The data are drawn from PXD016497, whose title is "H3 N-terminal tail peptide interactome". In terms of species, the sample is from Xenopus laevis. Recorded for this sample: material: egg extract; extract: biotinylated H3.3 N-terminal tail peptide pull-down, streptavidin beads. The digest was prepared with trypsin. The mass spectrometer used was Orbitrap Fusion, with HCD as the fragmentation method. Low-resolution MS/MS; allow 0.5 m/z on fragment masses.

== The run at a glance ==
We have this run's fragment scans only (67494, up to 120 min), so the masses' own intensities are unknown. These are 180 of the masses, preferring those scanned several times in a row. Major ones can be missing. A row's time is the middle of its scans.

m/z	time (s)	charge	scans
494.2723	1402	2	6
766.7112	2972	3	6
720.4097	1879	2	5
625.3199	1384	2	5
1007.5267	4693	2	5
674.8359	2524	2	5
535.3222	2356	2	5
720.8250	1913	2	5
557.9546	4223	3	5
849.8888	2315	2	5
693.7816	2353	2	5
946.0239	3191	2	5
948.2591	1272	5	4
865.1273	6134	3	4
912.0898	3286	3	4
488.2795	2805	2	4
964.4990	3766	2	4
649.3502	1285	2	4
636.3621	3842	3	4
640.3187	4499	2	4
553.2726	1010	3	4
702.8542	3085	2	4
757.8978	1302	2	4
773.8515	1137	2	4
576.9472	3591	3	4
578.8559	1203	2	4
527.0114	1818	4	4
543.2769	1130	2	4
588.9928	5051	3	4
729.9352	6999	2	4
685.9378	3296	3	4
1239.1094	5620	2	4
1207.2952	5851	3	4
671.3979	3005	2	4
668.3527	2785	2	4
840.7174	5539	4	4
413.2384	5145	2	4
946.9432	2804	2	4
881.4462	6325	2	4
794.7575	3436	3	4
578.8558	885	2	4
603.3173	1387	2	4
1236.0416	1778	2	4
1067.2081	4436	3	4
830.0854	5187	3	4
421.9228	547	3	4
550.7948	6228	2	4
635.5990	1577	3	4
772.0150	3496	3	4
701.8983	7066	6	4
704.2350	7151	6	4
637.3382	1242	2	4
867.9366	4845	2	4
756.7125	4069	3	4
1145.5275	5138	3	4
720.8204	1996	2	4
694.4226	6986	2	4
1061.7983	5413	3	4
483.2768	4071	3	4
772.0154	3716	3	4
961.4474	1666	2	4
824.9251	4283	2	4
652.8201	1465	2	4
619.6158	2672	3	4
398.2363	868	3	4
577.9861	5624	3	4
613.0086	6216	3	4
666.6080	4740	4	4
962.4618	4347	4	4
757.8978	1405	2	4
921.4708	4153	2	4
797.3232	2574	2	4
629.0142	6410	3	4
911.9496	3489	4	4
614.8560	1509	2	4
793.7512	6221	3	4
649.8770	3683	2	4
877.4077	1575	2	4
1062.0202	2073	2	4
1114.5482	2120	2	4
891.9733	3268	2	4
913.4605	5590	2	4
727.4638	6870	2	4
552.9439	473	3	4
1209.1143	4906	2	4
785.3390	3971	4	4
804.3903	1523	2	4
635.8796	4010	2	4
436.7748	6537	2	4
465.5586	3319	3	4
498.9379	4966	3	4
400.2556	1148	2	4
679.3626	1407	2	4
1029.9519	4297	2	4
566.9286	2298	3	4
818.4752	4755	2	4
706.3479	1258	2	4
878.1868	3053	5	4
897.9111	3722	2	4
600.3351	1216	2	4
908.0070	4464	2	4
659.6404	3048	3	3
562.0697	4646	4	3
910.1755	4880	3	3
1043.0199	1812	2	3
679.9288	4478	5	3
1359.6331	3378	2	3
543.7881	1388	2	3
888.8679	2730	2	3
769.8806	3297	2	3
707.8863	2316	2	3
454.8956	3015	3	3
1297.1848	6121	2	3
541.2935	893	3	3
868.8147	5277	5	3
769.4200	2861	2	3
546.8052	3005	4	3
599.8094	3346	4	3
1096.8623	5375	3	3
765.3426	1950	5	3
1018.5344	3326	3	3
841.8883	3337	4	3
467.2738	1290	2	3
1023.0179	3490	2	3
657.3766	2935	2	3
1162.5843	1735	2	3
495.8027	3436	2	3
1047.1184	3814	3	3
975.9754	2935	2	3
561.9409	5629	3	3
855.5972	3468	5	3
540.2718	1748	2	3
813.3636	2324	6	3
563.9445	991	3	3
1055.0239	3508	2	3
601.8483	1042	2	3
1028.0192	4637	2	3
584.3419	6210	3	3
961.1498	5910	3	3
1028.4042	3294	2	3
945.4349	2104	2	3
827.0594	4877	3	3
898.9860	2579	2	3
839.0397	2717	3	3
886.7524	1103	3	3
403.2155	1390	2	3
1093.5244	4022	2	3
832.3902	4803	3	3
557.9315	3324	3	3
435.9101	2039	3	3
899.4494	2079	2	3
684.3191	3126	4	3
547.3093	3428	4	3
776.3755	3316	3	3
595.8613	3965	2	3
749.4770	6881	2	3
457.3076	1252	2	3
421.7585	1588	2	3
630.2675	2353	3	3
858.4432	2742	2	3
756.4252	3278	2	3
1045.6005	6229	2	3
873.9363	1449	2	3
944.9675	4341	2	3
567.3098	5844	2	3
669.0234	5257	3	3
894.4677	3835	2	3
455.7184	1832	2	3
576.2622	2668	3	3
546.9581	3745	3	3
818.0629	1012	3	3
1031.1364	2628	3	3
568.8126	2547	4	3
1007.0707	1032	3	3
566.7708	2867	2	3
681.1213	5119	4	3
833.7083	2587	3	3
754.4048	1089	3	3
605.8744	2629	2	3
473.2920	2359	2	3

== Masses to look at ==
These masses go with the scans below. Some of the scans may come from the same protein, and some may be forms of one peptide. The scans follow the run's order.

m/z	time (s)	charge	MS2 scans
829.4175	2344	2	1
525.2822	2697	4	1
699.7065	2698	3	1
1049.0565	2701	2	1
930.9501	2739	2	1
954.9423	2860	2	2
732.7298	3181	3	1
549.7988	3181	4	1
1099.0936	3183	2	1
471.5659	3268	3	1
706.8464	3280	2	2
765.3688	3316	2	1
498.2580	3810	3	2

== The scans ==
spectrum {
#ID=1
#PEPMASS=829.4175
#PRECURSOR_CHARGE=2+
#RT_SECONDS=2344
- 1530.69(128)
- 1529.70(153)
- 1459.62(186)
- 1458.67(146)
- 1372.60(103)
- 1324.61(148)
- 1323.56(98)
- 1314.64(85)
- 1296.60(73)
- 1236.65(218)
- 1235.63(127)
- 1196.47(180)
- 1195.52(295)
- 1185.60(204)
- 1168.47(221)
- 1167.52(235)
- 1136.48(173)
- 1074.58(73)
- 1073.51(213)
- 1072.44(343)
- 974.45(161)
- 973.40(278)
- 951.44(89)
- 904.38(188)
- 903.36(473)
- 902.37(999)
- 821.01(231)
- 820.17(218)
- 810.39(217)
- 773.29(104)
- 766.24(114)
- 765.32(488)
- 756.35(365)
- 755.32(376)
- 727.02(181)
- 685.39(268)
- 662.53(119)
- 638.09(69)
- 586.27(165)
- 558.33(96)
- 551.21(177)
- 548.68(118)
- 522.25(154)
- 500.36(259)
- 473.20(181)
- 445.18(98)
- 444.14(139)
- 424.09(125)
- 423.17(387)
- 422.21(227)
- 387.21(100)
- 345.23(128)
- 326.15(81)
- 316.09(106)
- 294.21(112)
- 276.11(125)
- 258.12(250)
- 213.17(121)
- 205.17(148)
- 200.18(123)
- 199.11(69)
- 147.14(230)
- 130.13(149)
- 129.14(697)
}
Fragment assignments:
  147.14 y1
  276.11 y2
  423.17 y3
  522.25 y4
  810.39 y7
  973.40 y8
  1072.44 y9
  1185.60 y10
  1314.64 y11
  1458.67 y13
  1529.70 y14
  765.32 y14++
  200.18 b2
  473.20 b5
  586.27 b6
  685.39 b7
  951.44 b9
  1136.48 b11
  1235.63 b12
  129.14 y1-H2O
  258.12 y2-H2O
  1296.60 y11-H2O
  326.15 b4-H2O
  558.33 a6
  424.09 y3 13C
  974.45 y8 13C
  1073.51 y9 13C
  1530.69 y14 13C
Best match: KASGEIVYCGQVFEK
How sure: firm
Close rivals: none close
Protein: 60S ribosomal protein L18a (XELAEV_18021206mg, A0A974HR59)

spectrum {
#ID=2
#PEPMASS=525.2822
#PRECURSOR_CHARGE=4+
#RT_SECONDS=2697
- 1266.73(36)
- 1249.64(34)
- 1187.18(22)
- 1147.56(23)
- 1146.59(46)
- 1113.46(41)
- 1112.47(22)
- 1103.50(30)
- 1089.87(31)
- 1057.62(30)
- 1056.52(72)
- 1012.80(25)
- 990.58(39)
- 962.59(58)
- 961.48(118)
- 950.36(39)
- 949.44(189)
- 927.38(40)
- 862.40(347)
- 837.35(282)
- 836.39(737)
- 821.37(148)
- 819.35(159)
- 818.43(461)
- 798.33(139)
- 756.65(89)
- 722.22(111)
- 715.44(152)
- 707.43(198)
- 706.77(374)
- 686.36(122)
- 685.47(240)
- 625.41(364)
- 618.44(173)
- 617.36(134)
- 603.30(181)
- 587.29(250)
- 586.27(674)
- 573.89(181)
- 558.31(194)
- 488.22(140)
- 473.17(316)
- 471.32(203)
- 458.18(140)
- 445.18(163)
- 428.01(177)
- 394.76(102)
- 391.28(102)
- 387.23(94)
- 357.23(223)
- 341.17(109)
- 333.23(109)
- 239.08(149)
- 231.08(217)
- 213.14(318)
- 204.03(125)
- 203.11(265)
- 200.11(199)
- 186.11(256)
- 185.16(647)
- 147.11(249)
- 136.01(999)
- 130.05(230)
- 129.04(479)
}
Fragment assignments:
  147.11 y1
  357.23 y3
  458.18 y4
  715.44 y6
  862.40 y7
  961.48 y8
  1146.59 y10
  573.89 y10++
  1249.64 y11
  625.41 y11++
  706.77 y12++
  949.44 y17++
  200.11 b2
  473.17 b5
  685.47 b7
  618.44 b12++
  129.04 y1-H2O
  990.58 b10-H2O
  445.18 a5
  558.31 a6
  586.27 b6 or y5
  756.65 y13++ or b14++
  136.01 immonium Y
  686.36 b7 13C
  962.59 y8 13C
  1147.56 y10 13C
Best match: KASGEIVYCGQVFEKTPLK at M+1
How sure: firm
Close rivals: none close
Protein: 60S ribosomal protein L18a (XELAEV_18021206mg, A0A974HR59)

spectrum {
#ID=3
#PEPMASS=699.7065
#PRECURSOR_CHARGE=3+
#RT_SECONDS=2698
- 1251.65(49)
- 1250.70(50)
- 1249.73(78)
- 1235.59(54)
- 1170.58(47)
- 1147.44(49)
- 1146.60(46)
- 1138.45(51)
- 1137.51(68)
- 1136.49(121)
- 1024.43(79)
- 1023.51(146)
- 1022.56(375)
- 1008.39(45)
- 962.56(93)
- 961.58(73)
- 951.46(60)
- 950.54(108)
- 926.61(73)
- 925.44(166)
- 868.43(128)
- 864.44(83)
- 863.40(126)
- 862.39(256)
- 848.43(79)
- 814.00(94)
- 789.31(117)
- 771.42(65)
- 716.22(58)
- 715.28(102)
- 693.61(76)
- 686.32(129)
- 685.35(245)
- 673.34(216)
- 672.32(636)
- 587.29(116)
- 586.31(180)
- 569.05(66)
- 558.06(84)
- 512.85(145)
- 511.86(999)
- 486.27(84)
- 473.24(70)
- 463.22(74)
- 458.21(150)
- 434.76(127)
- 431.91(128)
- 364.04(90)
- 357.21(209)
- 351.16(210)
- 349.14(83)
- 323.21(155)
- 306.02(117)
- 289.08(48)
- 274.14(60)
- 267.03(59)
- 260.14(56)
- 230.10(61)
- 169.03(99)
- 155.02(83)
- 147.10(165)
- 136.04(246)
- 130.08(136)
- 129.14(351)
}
Compared with scan 1, this peptide measures about 439.28 Da heavier. The peaks in common include scan 1's b5, b7, b9, b11, b12 and y1. Moved by the same mass: that scan's y2 to 715.28 (y6 here), y3 to 862.39 (y7 here), y4 to 961.58 (y8 here), y7 to 1249.73 (y11 here).
Fragment assignments:
  147.10 y1
  260.14 y2
  357.21 y3
  458.21 y4
  715.28 y6
  862.39 y7
  431.91 y7++
  961.58 y8
  364.04 y9+++
  1146.60 y10
  1249.73 y11
  473.24 b5
  685.35 b7
  848.43 b8
  951.46 b9
  1008.39 b10
  1136.49 b11
  1235.59 b12
  129.14 y1-H2O
  868.43 y15-H2O++
  586.31 y5 or b6
  136.04 immonium Y
  686.32 b7 13C
  716.22 y6 13C
  863.40 y7 13C
  1137.51 b11 13C
  1250.70 y11 13C
Best match: KASGEIVYCGQVFEKTPLK
How sure: firm
Close rivals: none close
Protein: 60S ribosomal protein L18a (XELAEV_18021206mg, A0A974HR59)

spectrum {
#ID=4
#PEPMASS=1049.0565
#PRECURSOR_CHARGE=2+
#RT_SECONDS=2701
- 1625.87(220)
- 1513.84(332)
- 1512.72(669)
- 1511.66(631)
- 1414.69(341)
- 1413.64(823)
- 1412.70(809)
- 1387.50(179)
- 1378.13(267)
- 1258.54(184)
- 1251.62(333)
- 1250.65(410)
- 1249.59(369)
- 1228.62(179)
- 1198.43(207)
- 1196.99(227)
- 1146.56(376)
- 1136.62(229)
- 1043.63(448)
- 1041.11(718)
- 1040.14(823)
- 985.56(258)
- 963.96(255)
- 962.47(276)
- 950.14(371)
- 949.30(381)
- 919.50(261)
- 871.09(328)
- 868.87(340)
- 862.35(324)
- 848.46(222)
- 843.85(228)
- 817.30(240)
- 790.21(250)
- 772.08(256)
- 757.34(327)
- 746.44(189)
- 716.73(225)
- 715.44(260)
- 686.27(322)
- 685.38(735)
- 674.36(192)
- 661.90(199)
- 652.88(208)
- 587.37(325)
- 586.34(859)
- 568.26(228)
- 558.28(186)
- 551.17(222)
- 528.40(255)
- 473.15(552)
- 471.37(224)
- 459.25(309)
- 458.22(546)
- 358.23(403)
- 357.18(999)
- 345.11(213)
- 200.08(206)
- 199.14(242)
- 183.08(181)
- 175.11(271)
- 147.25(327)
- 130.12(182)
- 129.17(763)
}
Same neutral mass as scan 3, in a different charge state and at about the same time. Shared peaks include that scan's b11, y1, y3, y4, y6, y7, y10 and y11.
Fragment assignments:
  147.25 y1
  357.18 y3
  458.22 y4
  586.34 y5
  715.44 y6
  862.35 y7
  1146.56 y10
  1249.59 y11
  1412.70 y12
  949.30 y17++
  200.08 b2
  473.15 b5
  685.38 b7
  848.46 b8
  1136.62 b11
  871.09 b16++
  919.50 b17++
  183.08 b2-NH3
  568.26 b6-H2O
  558.28 a6
  1511.66 y13 or b14
  1040.14 p-H2O++
  587.37 y5 13C
  686.27 b7 13C
  1413.64 y12 13C
Best match: KASGEIVYCGQVFEKTPLK
How sure: firm
Close rivals: none close
Protein: 60S ribosomal protein L18a (XELAEV_18021206mg, A0A974HR59)

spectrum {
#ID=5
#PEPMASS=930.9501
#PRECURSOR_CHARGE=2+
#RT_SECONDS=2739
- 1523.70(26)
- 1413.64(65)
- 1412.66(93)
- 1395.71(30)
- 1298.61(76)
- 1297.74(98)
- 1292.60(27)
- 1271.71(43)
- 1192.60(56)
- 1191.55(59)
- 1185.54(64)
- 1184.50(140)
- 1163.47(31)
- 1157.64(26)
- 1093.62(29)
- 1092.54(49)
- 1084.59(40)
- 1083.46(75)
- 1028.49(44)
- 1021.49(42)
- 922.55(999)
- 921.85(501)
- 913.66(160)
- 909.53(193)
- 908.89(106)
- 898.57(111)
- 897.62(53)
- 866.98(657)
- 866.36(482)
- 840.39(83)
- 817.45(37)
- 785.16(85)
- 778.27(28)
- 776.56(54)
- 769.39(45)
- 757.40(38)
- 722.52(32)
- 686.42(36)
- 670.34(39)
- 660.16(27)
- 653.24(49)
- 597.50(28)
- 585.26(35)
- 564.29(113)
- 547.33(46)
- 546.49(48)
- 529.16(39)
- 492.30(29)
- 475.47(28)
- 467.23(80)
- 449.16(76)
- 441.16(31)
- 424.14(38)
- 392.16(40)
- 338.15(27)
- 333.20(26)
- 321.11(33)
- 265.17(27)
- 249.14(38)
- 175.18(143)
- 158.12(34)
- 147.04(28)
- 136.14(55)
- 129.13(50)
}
Fragment assignments:
  175.18 y1
  338.15 y2
  441.16 y3
  670.34 y5
  769.39 y6
  840.39 y7
  1083.46 y10
  1184.50 y11
  1297.74 y12
  1412.66 y13
  785.16 y14++
  866.36 y15++
  449.16 b3
  564.29 b4
  778.27 b6
  1021.49 b9
  1092.54 b10
  1191.55 b11
  1292.60 b12
  1523.70 b14
  158.12 y1-NH3
  321.11 y2-NH3
  424.14 y3-NH3
  653.24 y5-NH3
  1395.71 y13-NH3
  660.16 b5-NH3
  265.17 a2
  921.85 p-H2O++
  136.14 immonium Y
  1084.59 y10 13C
  1093.62 b10 13C
  1185.54 y11 13C
  1298.61 y12 13C
  1413.64 y13 13C
Best match: EYRDLTTAAAVTQCYR
How sure: firm
Close rivals: none close
Protein: 60S ribosomal protein L18a (XELAEV_18021206mg, A0A974HR59)

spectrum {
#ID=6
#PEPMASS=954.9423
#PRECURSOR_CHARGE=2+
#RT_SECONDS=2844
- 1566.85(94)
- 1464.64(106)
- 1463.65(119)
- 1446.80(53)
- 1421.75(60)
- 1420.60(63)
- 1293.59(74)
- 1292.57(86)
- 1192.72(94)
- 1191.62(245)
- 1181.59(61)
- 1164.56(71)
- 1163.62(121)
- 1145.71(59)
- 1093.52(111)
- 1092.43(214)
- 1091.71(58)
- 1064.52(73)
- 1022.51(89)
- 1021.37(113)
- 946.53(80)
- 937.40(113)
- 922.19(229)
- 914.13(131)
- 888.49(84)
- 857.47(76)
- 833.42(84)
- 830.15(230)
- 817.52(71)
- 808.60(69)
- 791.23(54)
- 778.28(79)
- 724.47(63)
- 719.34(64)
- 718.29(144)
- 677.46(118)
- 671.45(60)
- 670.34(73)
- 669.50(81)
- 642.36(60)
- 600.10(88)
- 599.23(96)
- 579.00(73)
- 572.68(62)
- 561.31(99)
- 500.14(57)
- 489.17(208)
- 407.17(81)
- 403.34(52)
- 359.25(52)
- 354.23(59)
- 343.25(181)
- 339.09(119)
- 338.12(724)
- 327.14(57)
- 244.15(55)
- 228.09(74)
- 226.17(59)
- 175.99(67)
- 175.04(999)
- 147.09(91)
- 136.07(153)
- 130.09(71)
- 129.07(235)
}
Compared with scan 5, this peptide measures about 47.98 Da heavier. The peaks in common include that scan's b6, b9, b10, b11, b12, y1 and y2. Moved by the same mass: that scan's y3 to 489.17, y5 to 718.29, y6 to 817.52, y7 to 888.49.
Fragment assignments:
  175.04 y1
  338.12 y2
  489.17 y3
  718.29 y5
  817.52 y6
  888.49 y7
  677.46 b5
  778.28 b6
  1021.37 b9
  1092.43 b10
  1191.62 b11
  1292.57 b12
  1420.60 b13
  599.23 y4-H2O
  1064.52 a10
  1163.62 a11
  136.07 immonium Y
  719.34 y5 13C
  1022.51 b9 13C
  1093.52 b10 13C
  1192.72 b11 13C
  1293.59 b12 13C
  1421.75 b13 13C
Best match: EYRDLTTAAAVTQC[Trioxidation]YR
How sure: good
Close rivals: none close
Protein: 60S ribosomal protein L18a (XELAEV_18021206mg, A0A974HR59)

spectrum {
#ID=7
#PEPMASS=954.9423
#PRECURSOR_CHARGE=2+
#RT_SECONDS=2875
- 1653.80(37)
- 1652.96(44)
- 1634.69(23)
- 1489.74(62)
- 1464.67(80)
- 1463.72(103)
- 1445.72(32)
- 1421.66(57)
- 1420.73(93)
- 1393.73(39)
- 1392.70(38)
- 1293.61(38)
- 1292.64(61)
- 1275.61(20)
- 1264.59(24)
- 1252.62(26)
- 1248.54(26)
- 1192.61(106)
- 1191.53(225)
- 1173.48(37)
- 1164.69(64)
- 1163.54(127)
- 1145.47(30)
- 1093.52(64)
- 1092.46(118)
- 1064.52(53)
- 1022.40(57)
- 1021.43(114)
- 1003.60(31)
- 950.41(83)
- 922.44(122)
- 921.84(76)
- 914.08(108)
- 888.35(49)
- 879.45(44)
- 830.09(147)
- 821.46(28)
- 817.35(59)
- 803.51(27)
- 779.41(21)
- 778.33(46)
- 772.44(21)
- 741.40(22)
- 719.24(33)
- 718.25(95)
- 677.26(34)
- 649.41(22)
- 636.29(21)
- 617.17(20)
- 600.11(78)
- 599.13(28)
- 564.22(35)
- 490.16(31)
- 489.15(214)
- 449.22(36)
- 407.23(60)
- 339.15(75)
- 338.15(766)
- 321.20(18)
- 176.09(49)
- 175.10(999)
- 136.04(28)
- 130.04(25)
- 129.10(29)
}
The same precursor as scan 6. Shared peaks include that scan's b12, b13, y1, y2, y3, y5, y6 and y7.
Fragment assignments:
  175.10 y1
  338.15 y2
  489.15 y3
  617.17 y4
  718.25 y5
  817.35 y6
  888.35 y7
  449.22 b3
  564.22 b4
  677.26 b5
  778.33 b6
  879.45 b7
  950.41 b8
  1021.43 b9
  1092.46 b10
  1191.53 b11
  1292.64 b12
  1420.73 b13
  321.20 y2-NH3
  599.13 y4-H2O
  600.11 y4-NH3
  1003.60 b9-H2O
  1173.48 b11-H2O
  1275.61 b12-NH3
  649.41 a5
  922.44 a8
  1064.52 a10
  1163.54 a11
  1264.59 a12
  1392.70 a13
  136.04 immonium Y
  490.16 y3 13C
  719.24 y5 13C
  779.41 b6 13C
  1022.40 b9 13C
  1093.52 b10 13C
  1192.61 b11 13C
  1293.61 b12 13C
  1421.66 b13 13C
Best match: EYRDLTTAAAVTQC[Trioxidation]YR
How sure: good
Close rivals: none close
Protein: 60S ribosomal protein L18a (XELAEV_18021206mg, A0A974HR59)

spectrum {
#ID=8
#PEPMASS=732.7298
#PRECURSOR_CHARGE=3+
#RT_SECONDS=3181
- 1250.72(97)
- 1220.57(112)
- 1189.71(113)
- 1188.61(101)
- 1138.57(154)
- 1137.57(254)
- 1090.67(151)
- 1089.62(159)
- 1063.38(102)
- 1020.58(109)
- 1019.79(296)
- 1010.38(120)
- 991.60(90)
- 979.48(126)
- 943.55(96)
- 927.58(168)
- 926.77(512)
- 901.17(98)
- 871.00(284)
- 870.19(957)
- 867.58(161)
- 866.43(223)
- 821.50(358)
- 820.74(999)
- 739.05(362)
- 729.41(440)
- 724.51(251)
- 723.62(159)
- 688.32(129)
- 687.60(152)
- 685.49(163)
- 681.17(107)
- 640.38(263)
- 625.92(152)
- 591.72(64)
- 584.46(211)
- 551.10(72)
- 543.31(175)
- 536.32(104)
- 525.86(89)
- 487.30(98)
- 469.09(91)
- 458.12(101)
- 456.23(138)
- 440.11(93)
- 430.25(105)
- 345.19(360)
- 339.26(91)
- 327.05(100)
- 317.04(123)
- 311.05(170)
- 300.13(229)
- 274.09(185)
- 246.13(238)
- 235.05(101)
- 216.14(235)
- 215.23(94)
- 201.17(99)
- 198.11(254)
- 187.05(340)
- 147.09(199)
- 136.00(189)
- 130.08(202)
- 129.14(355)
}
Fragment assignments:
  147.09 y1
  246.13 y2
  487.30 y4
  584.46 y5
  685.49 y6
  1089.62 y9
  687.60 y12++
  739.05 y13++
  820.74 y14++
  870.19 y15++
  926.77 y16++
  1019.79 y18++
  1063.38 y19++
  216.14 b3
  345.19 b4
  458.12 b5
  129.14 y1-H2O
  198.11 b3-H2O
  430.25 a5
  136.00 immonium Y
Best match: ASGEIVYCGQVFEKTPLKVK
How sure: firm
Close rivals: none close
Protein: 60S ribosomal protein L18a (XELAEV_18021206mg, A0A974HR59)

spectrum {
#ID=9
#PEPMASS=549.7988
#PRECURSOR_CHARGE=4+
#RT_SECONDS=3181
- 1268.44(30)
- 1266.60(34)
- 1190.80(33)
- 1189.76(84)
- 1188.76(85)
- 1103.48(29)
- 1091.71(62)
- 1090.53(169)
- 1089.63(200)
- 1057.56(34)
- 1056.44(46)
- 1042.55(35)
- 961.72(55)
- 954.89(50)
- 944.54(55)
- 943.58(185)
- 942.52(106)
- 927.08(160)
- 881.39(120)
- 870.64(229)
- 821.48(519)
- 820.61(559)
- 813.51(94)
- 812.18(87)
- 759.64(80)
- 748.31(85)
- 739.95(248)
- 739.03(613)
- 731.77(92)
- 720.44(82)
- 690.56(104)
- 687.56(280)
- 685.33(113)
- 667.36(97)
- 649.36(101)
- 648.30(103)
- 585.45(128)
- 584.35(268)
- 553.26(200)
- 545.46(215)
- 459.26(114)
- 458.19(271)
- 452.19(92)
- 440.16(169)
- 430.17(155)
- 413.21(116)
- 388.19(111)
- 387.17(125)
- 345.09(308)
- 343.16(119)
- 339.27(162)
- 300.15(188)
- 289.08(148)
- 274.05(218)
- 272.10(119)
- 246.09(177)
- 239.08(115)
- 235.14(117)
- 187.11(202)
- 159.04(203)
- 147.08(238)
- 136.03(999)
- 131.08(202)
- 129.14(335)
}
Same neutral mass as scan 8, at another charge and at about the same time. Shared peaks include that scan's y1, y2, y5, y6, y9, y12++, y13++ and y14++.
Fragment assignments:
  147.08 y1
  246.09 y2
  584.35 y5
  685.33 y6
  343.16 y6++
  813.51 y7
  942.52 y8
  1089.63 y9
  1188.76 y10
  687.56 y12++
  739.03 y13++
  820.61 y14++
  159.04 b2
  345.09 b4
  458.19 b5
  720.44 b7
  129.14 y1-H2O
  440.16 b5-H2O
  131.08 a2
  430.17 a5
  136.03 immonium Y
  459.26 b5 13C
  585.45 y5 13C
  1090.53 y9 13C
Best match: ASGEIVYCGQVFEKTPLKVK
How sure: firm
Close rivals: none close
Protein: 60S ribosomal protein L18a (XELAEV_18021206mg, A0A974HR59)

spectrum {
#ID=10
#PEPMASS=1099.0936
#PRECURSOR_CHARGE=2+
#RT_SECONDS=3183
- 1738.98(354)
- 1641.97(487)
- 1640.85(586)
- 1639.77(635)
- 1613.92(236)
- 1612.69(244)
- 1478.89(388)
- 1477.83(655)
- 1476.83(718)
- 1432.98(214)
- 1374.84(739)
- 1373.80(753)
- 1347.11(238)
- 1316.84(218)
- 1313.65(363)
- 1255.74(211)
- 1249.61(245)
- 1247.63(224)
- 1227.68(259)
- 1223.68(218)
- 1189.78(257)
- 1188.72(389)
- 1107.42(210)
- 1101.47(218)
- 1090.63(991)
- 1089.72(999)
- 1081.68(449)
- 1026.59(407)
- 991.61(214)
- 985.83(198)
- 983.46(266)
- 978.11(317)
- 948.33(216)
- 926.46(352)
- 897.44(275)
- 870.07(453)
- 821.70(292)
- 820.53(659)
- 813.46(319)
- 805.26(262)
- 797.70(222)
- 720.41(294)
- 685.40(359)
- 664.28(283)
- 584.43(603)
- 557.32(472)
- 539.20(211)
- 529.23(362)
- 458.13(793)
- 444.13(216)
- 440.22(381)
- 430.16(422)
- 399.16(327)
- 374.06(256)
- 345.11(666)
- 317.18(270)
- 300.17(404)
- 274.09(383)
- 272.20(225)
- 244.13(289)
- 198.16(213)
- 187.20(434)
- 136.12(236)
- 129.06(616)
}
Fragment assignments:
  584.43 y5
  685.40 y6
  813.46 y7
  1188.72 y10
  1316.84 y11
  1373.80 y12
  1476.83 y13
  1639.77 y14
  820.53 y14++
  1738.98 y15
  870.07 y15++
  926.46 y16++
  345.11 b4
  458.13 b5
  557.32 b6
  720.41 b7
  1107.42 b11
  1612.69 b15
  129.06 y1-H2O
  198.16 b3-H2O
  440.22 b5-H2O
  539.20 b6-H2O
  805.26 b8-H2O
  317.18 a4
  136.12 immonium Y
  1189.78 y10 13C
  1374.84 y12 13C
  1477.83 y13 13C
  1640.85 y14 13C
Best match: ASGEIVYCGQVFEKTPLKVK at M+1
How sure: firm
Close rivals: none close
Protein: 60S ribosomal protein L18a (XELAEV_18021206mg, A0A974HR59)

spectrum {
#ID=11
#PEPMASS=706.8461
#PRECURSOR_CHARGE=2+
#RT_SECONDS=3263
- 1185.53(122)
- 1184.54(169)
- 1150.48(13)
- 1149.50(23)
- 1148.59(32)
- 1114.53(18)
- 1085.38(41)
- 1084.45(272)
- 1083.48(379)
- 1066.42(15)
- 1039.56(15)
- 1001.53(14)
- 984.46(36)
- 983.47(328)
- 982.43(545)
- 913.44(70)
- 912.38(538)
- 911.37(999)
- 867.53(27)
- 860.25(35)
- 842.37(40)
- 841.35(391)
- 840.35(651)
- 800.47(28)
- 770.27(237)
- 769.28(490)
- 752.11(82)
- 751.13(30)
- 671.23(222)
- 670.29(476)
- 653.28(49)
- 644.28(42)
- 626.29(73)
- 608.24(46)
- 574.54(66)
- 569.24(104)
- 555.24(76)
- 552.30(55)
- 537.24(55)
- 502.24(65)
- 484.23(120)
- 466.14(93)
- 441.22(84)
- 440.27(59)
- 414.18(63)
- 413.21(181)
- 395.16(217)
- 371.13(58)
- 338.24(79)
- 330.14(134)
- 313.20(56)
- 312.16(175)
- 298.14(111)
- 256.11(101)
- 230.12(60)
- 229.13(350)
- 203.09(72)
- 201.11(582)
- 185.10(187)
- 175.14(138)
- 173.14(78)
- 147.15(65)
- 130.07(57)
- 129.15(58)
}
Against scan 5, the neutral mass is about 448.21 Da lighter. Recurring here: that scan's y1, y2, y3, y5, y6, y7, y10 and y11. Shifted by that mass: scan 5's b6 to 330.14 (b3 here), b10 to 644.28 (b7 here).
Fragment assignments:
  175.14 y1
  338.24 y2
  441.22 y3
  569.24 y4
  670.29 y5
  769.28 y6
  840.35 y7
  911.37 y8
  982.43 y9
  1083.48 y10
  1184.54 y11
  229.13 b2
  330.14 b3
  502.24 b5
  644.28 b7
  552.30 y4-NH3
  653.28 y5-NH3
  1066.42 y10-NH3
  312.16 b3-H2O
  413.21 b4-H2O
  484.23 b5-H2O
  555.24 b6-H2O
  626.29 b7-H2O
  201.11 a2
  671.23 y5 13C
  770.27 y6 13C
  841.35 y7 13C
  912.38 y8 13C
  983.47 y9 13C
  1084.45 y10 13C
  1185.53 y11 13C
Best match: DLTTAAAVTQCYR
How sure: firm
Close rivals: none close
Protein: 60S ribosomal protein L18a (XELAEV_18021206mg, A0A974HR59)

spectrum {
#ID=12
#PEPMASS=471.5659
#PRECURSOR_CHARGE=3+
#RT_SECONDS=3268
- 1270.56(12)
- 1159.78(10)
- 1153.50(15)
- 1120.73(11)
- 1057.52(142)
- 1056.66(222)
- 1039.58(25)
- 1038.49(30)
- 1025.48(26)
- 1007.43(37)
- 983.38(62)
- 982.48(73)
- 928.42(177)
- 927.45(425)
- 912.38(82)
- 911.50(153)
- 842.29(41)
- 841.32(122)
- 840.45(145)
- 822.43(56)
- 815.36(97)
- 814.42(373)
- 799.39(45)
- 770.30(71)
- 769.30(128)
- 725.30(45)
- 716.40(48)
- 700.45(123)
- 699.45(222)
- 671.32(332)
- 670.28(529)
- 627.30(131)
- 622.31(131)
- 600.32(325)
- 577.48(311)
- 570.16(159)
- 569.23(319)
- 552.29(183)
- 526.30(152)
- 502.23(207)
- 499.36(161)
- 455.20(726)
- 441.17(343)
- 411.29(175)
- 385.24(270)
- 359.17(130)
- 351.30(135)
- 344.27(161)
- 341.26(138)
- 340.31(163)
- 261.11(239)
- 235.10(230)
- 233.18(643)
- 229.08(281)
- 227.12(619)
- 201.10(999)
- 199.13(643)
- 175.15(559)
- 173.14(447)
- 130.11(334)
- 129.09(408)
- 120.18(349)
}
The same neutral mass as scan 11, in a different charge state and at about the same time. Recurring here: that scan's y1, y3, y4, y5, y6, y7, y8 and y9.
Fragment assignments:
  175.15 y1
  441.17 y3
  569.23 y4
  670.28 y5
  769.30 y6
  385.24 y6++
  840.45 y7
  911.50 y8
  982.48 y9
  229.08 b2
  502.23 b5
  552.29 y4-NH3
  822.43 y7-H2O
  725.30 b8-H2O
  201.10 a2
  570.16 y4 13C
  770.30 y6 13C
  912.38 y8 13C
Best match: DLTTAAAVTQCYR
How sure: firm
Close rivals: none close
Protein: 60S ribosomal protein L18a (XELAEV_18021206mg, A0A974HR59)

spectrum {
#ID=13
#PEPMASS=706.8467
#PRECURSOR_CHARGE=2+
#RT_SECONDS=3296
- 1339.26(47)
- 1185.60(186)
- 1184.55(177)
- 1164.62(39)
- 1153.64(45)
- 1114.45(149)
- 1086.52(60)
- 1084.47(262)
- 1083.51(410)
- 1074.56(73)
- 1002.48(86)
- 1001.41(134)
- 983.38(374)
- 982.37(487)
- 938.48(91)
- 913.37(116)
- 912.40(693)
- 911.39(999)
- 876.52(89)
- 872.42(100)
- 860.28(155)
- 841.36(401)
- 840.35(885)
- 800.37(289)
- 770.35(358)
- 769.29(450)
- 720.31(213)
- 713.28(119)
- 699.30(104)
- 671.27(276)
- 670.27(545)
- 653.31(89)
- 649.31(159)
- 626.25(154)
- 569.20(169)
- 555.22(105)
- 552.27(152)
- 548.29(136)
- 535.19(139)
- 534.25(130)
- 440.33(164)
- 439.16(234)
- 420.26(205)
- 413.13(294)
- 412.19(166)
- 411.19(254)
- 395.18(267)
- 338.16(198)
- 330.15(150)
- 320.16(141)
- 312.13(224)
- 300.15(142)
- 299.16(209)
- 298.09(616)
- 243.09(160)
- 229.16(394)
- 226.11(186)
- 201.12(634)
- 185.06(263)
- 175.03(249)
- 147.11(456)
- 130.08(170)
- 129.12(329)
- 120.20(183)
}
The same precursor as scan 11. Shared peaks include that scan's y4, y5, y6, y7, y8, y9, y10 and y11.
Fragment assignments:
  175.03 y1
  338.16 y2
  569.20 y4
  670.27 y5
  769.29 y6
  840.35 y7
  911.39 y8
  982.37 y9
  1083.51 y10
  1184.55 y11
  649.31 y12++
  229.16 b2
  330.15 b3
  320.16 y2-H2O
  552.27 y4-NH3
  653.31 y5-NH3
  312.13 b3-H2O
  413.13 b4-H2O
  555.22 b6-H2O
  626.25 b7-H2O
  201.12 a2
  671.27 y5 13C
  841.36 y7 13C
  912.40 y8 13C
  983.38 y9 13C
  1084.47 y10 13C
Best match: DLTTAAAVTQCYR
How sure: firm
Close rivals: none close
Protein: 60S ribosomal protein L18a (XELAEV_18021206mg, A0A974HR59)

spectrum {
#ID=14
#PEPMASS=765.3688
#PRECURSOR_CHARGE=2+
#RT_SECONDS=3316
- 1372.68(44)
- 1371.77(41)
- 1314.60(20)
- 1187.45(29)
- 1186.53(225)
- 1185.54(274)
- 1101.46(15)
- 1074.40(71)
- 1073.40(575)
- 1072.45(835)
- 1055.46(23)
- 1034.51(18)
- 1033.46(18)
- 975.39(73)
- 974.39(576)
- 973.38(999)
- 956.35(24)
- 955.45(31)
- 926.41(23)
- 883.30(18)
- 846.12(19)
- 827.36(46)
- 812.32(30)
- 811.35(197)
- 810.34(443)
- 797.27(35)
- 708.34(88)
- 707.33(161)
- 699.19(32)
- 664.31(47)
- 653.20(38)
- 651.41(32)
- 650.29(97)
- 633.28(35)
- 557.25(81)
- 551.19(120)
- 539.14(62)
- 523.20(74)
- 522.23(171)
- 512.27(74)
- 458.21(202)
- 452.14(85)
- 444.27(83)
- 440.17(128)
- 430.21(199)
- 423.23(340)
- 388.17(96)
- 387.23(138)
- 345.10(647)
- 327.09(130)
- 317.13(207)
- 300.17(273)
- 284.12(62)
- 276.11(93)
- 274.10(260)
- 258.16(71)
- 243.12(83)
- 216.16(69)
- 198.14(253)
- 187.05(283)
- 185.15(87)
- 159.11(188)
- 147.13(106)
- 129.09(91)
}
Compared with scan 1, this peptide measures about 128.10 Da lighter. The peaks in common include that scan's y2, y3, y4, y7, y8, y9, y10 and y11. Moved by the same mass: that scan's b5 to 345.10 (b4 here), b6 to 458.21 (b5 here), b7 to 557.25 (b6 here).
Fragment assignments:
  147.13 y1
  276.11 y2
  423.23 y3
  522.23 y4
  650.29 y5
  707.33 y6
  810.34 y7
  973.38 y8
  1072.45 y9
  1185.54 y10
  1314.60 y11
  159.11 b2
  216.16 b3
  345.10 b4
  458.21 b5
  557.25 b6
  129.09 y1-H2O
  258.16 y2-H2O
  633.28 y5-NH3
  955.45 y8-H2O
  1055.46 y9-NH3
  198.14 b3-H2O
  327.09 b4-H2O
  440.17 b5-H2O
  539.14 b6-H2O
  317.13 a4
  430.21 a5
  523.20 y4 13C
  651.41 y5 13C
  708.34 y6 13C
  811.35 y7 13C
  974.39 y8 13C
  1073.40 y9 13C
  1186.53 y10 13C
Best match: ASGEIVYCGQVFEK
How sure: firm
Close rivals: none close
Protein: 60S ribosomal protein L18a (XELAEV_18021206mg, A0A974HR59)

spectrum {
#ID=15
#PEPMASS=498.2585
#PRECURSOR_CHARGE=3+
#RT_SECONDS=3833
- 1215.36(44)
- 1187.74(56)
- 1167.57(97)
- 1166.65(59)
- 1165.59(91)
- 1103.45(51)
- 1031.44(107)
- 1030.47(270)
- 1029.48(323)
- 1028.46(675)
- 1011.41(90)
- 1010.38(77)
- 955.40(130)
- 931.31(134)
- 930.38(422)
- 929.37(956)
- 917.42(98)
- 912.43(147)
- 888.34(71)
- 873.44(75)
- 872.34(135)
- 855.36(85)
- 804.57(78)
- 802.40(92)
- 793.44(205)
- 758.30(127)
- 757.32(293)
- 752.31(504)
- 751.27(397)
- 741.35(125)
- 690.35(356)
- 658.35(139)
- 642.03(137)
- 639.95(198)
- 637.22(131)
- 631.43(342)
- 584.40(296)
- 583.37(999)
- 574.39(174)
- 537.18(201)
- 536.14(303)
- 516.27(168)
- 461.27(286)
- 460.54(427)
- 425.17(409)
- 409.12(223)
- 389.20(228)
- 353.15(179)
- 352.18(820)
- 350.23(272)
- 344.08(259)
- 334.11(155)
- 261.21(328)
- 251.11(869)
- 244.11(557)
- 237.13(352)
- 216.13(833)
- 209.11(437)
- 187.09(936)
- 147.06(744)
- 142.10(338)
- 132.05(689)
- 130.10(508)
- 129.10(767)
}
Fragment assignments:
  147.06 y1
  425.17 y3
  757.32 y6
  872.34 y7
  929.37 y8
  1028.46 y9
  1165.59 y10
  583.37 y10++
  639.95 y11++
  690.35 y12++
  460.54 y12+++
  793.44 b8
  1215.36 b11
  129.10 y1-H2O
  855.36 y7-NH3
  1010.38 y9-H2O
  1011.41 y9-NH3
  574.39 y10-H2O++
  187.09 a2
  912.43 y8-NH3 or a9
  758.30 y6 13C
  873.44 y7 13C
  930.38 y8 13C
  1029.48 y9 13C
  1166.65 y10 13C
Best match: LTLHVGDGFQFMK
How sure: firm
Close rivals: none close
Protein: Spermidine synthase (srm.L, Q6NRP7)

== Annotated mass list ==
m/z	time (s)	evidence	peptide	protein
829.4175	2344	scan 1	KASGEIVYCGQVFEK	60S ribosomal protein L18a (A0A974HR59)
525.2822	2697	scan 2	KASGEIVYCGQVFEKTPLK at M+1	60S ribosomal protein L18a (A0A974HR59)
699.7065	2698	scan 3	KASGEIVYCGQVFEKTPLK	60S ribosomal protein L18a (A0A974HR59)
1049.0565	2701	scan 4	KASGEIVYCGQVFEKTPLK	60S ribosomal protein L18a (A0A974HR59)
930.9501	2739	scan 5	EYRDLTTAAAVTQCYR	60S ribosomal protein L18a (A0A974HR59)
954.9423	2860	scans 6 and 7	EYRDLTTAAAVTQC[Trioxidation]YR	60S ribosomal protein L18a (A0A974HR59)
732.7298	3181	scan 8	ASGEIVYCGQVFEKTPLKVK	60S ribosomal protein L18a (A0A974HR59)
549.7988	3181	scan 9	ASGEIVYCGQVFEKTPLKVK	60S ribosomal protein L18a (A0A974HR59)
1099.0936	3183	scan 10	ASGEIVYCGQVFEKTPLKVK at M+1	60S ribosomal protein L18a (A0A974HR59)
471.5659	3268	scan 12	DLTTAAAVTQCYR	60S ribosomal protein L18a (A0A974HR59)
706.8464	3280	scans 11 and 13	DLTTAAAVTQCYR	60S ribosomal protein L18a (A0A974HR59)
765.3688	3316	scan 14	ASGEIVYCGQVFEK	60S ribosomal protein L18a (A0A974HR59)
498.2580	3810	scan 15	LTLHVGDGFQFMK	srm.L

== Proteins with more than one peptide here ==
- Scans 1, 2, 3, 4, 5, 6, 7, 8, 9, 10, 11, 12, 13 and 14: 6 peptides of 60S ribosomal protein L18a (XELAEV_18021206mg, A0A974HR59). These scans cover residues 77-97 and 117-132 of its 197 residues.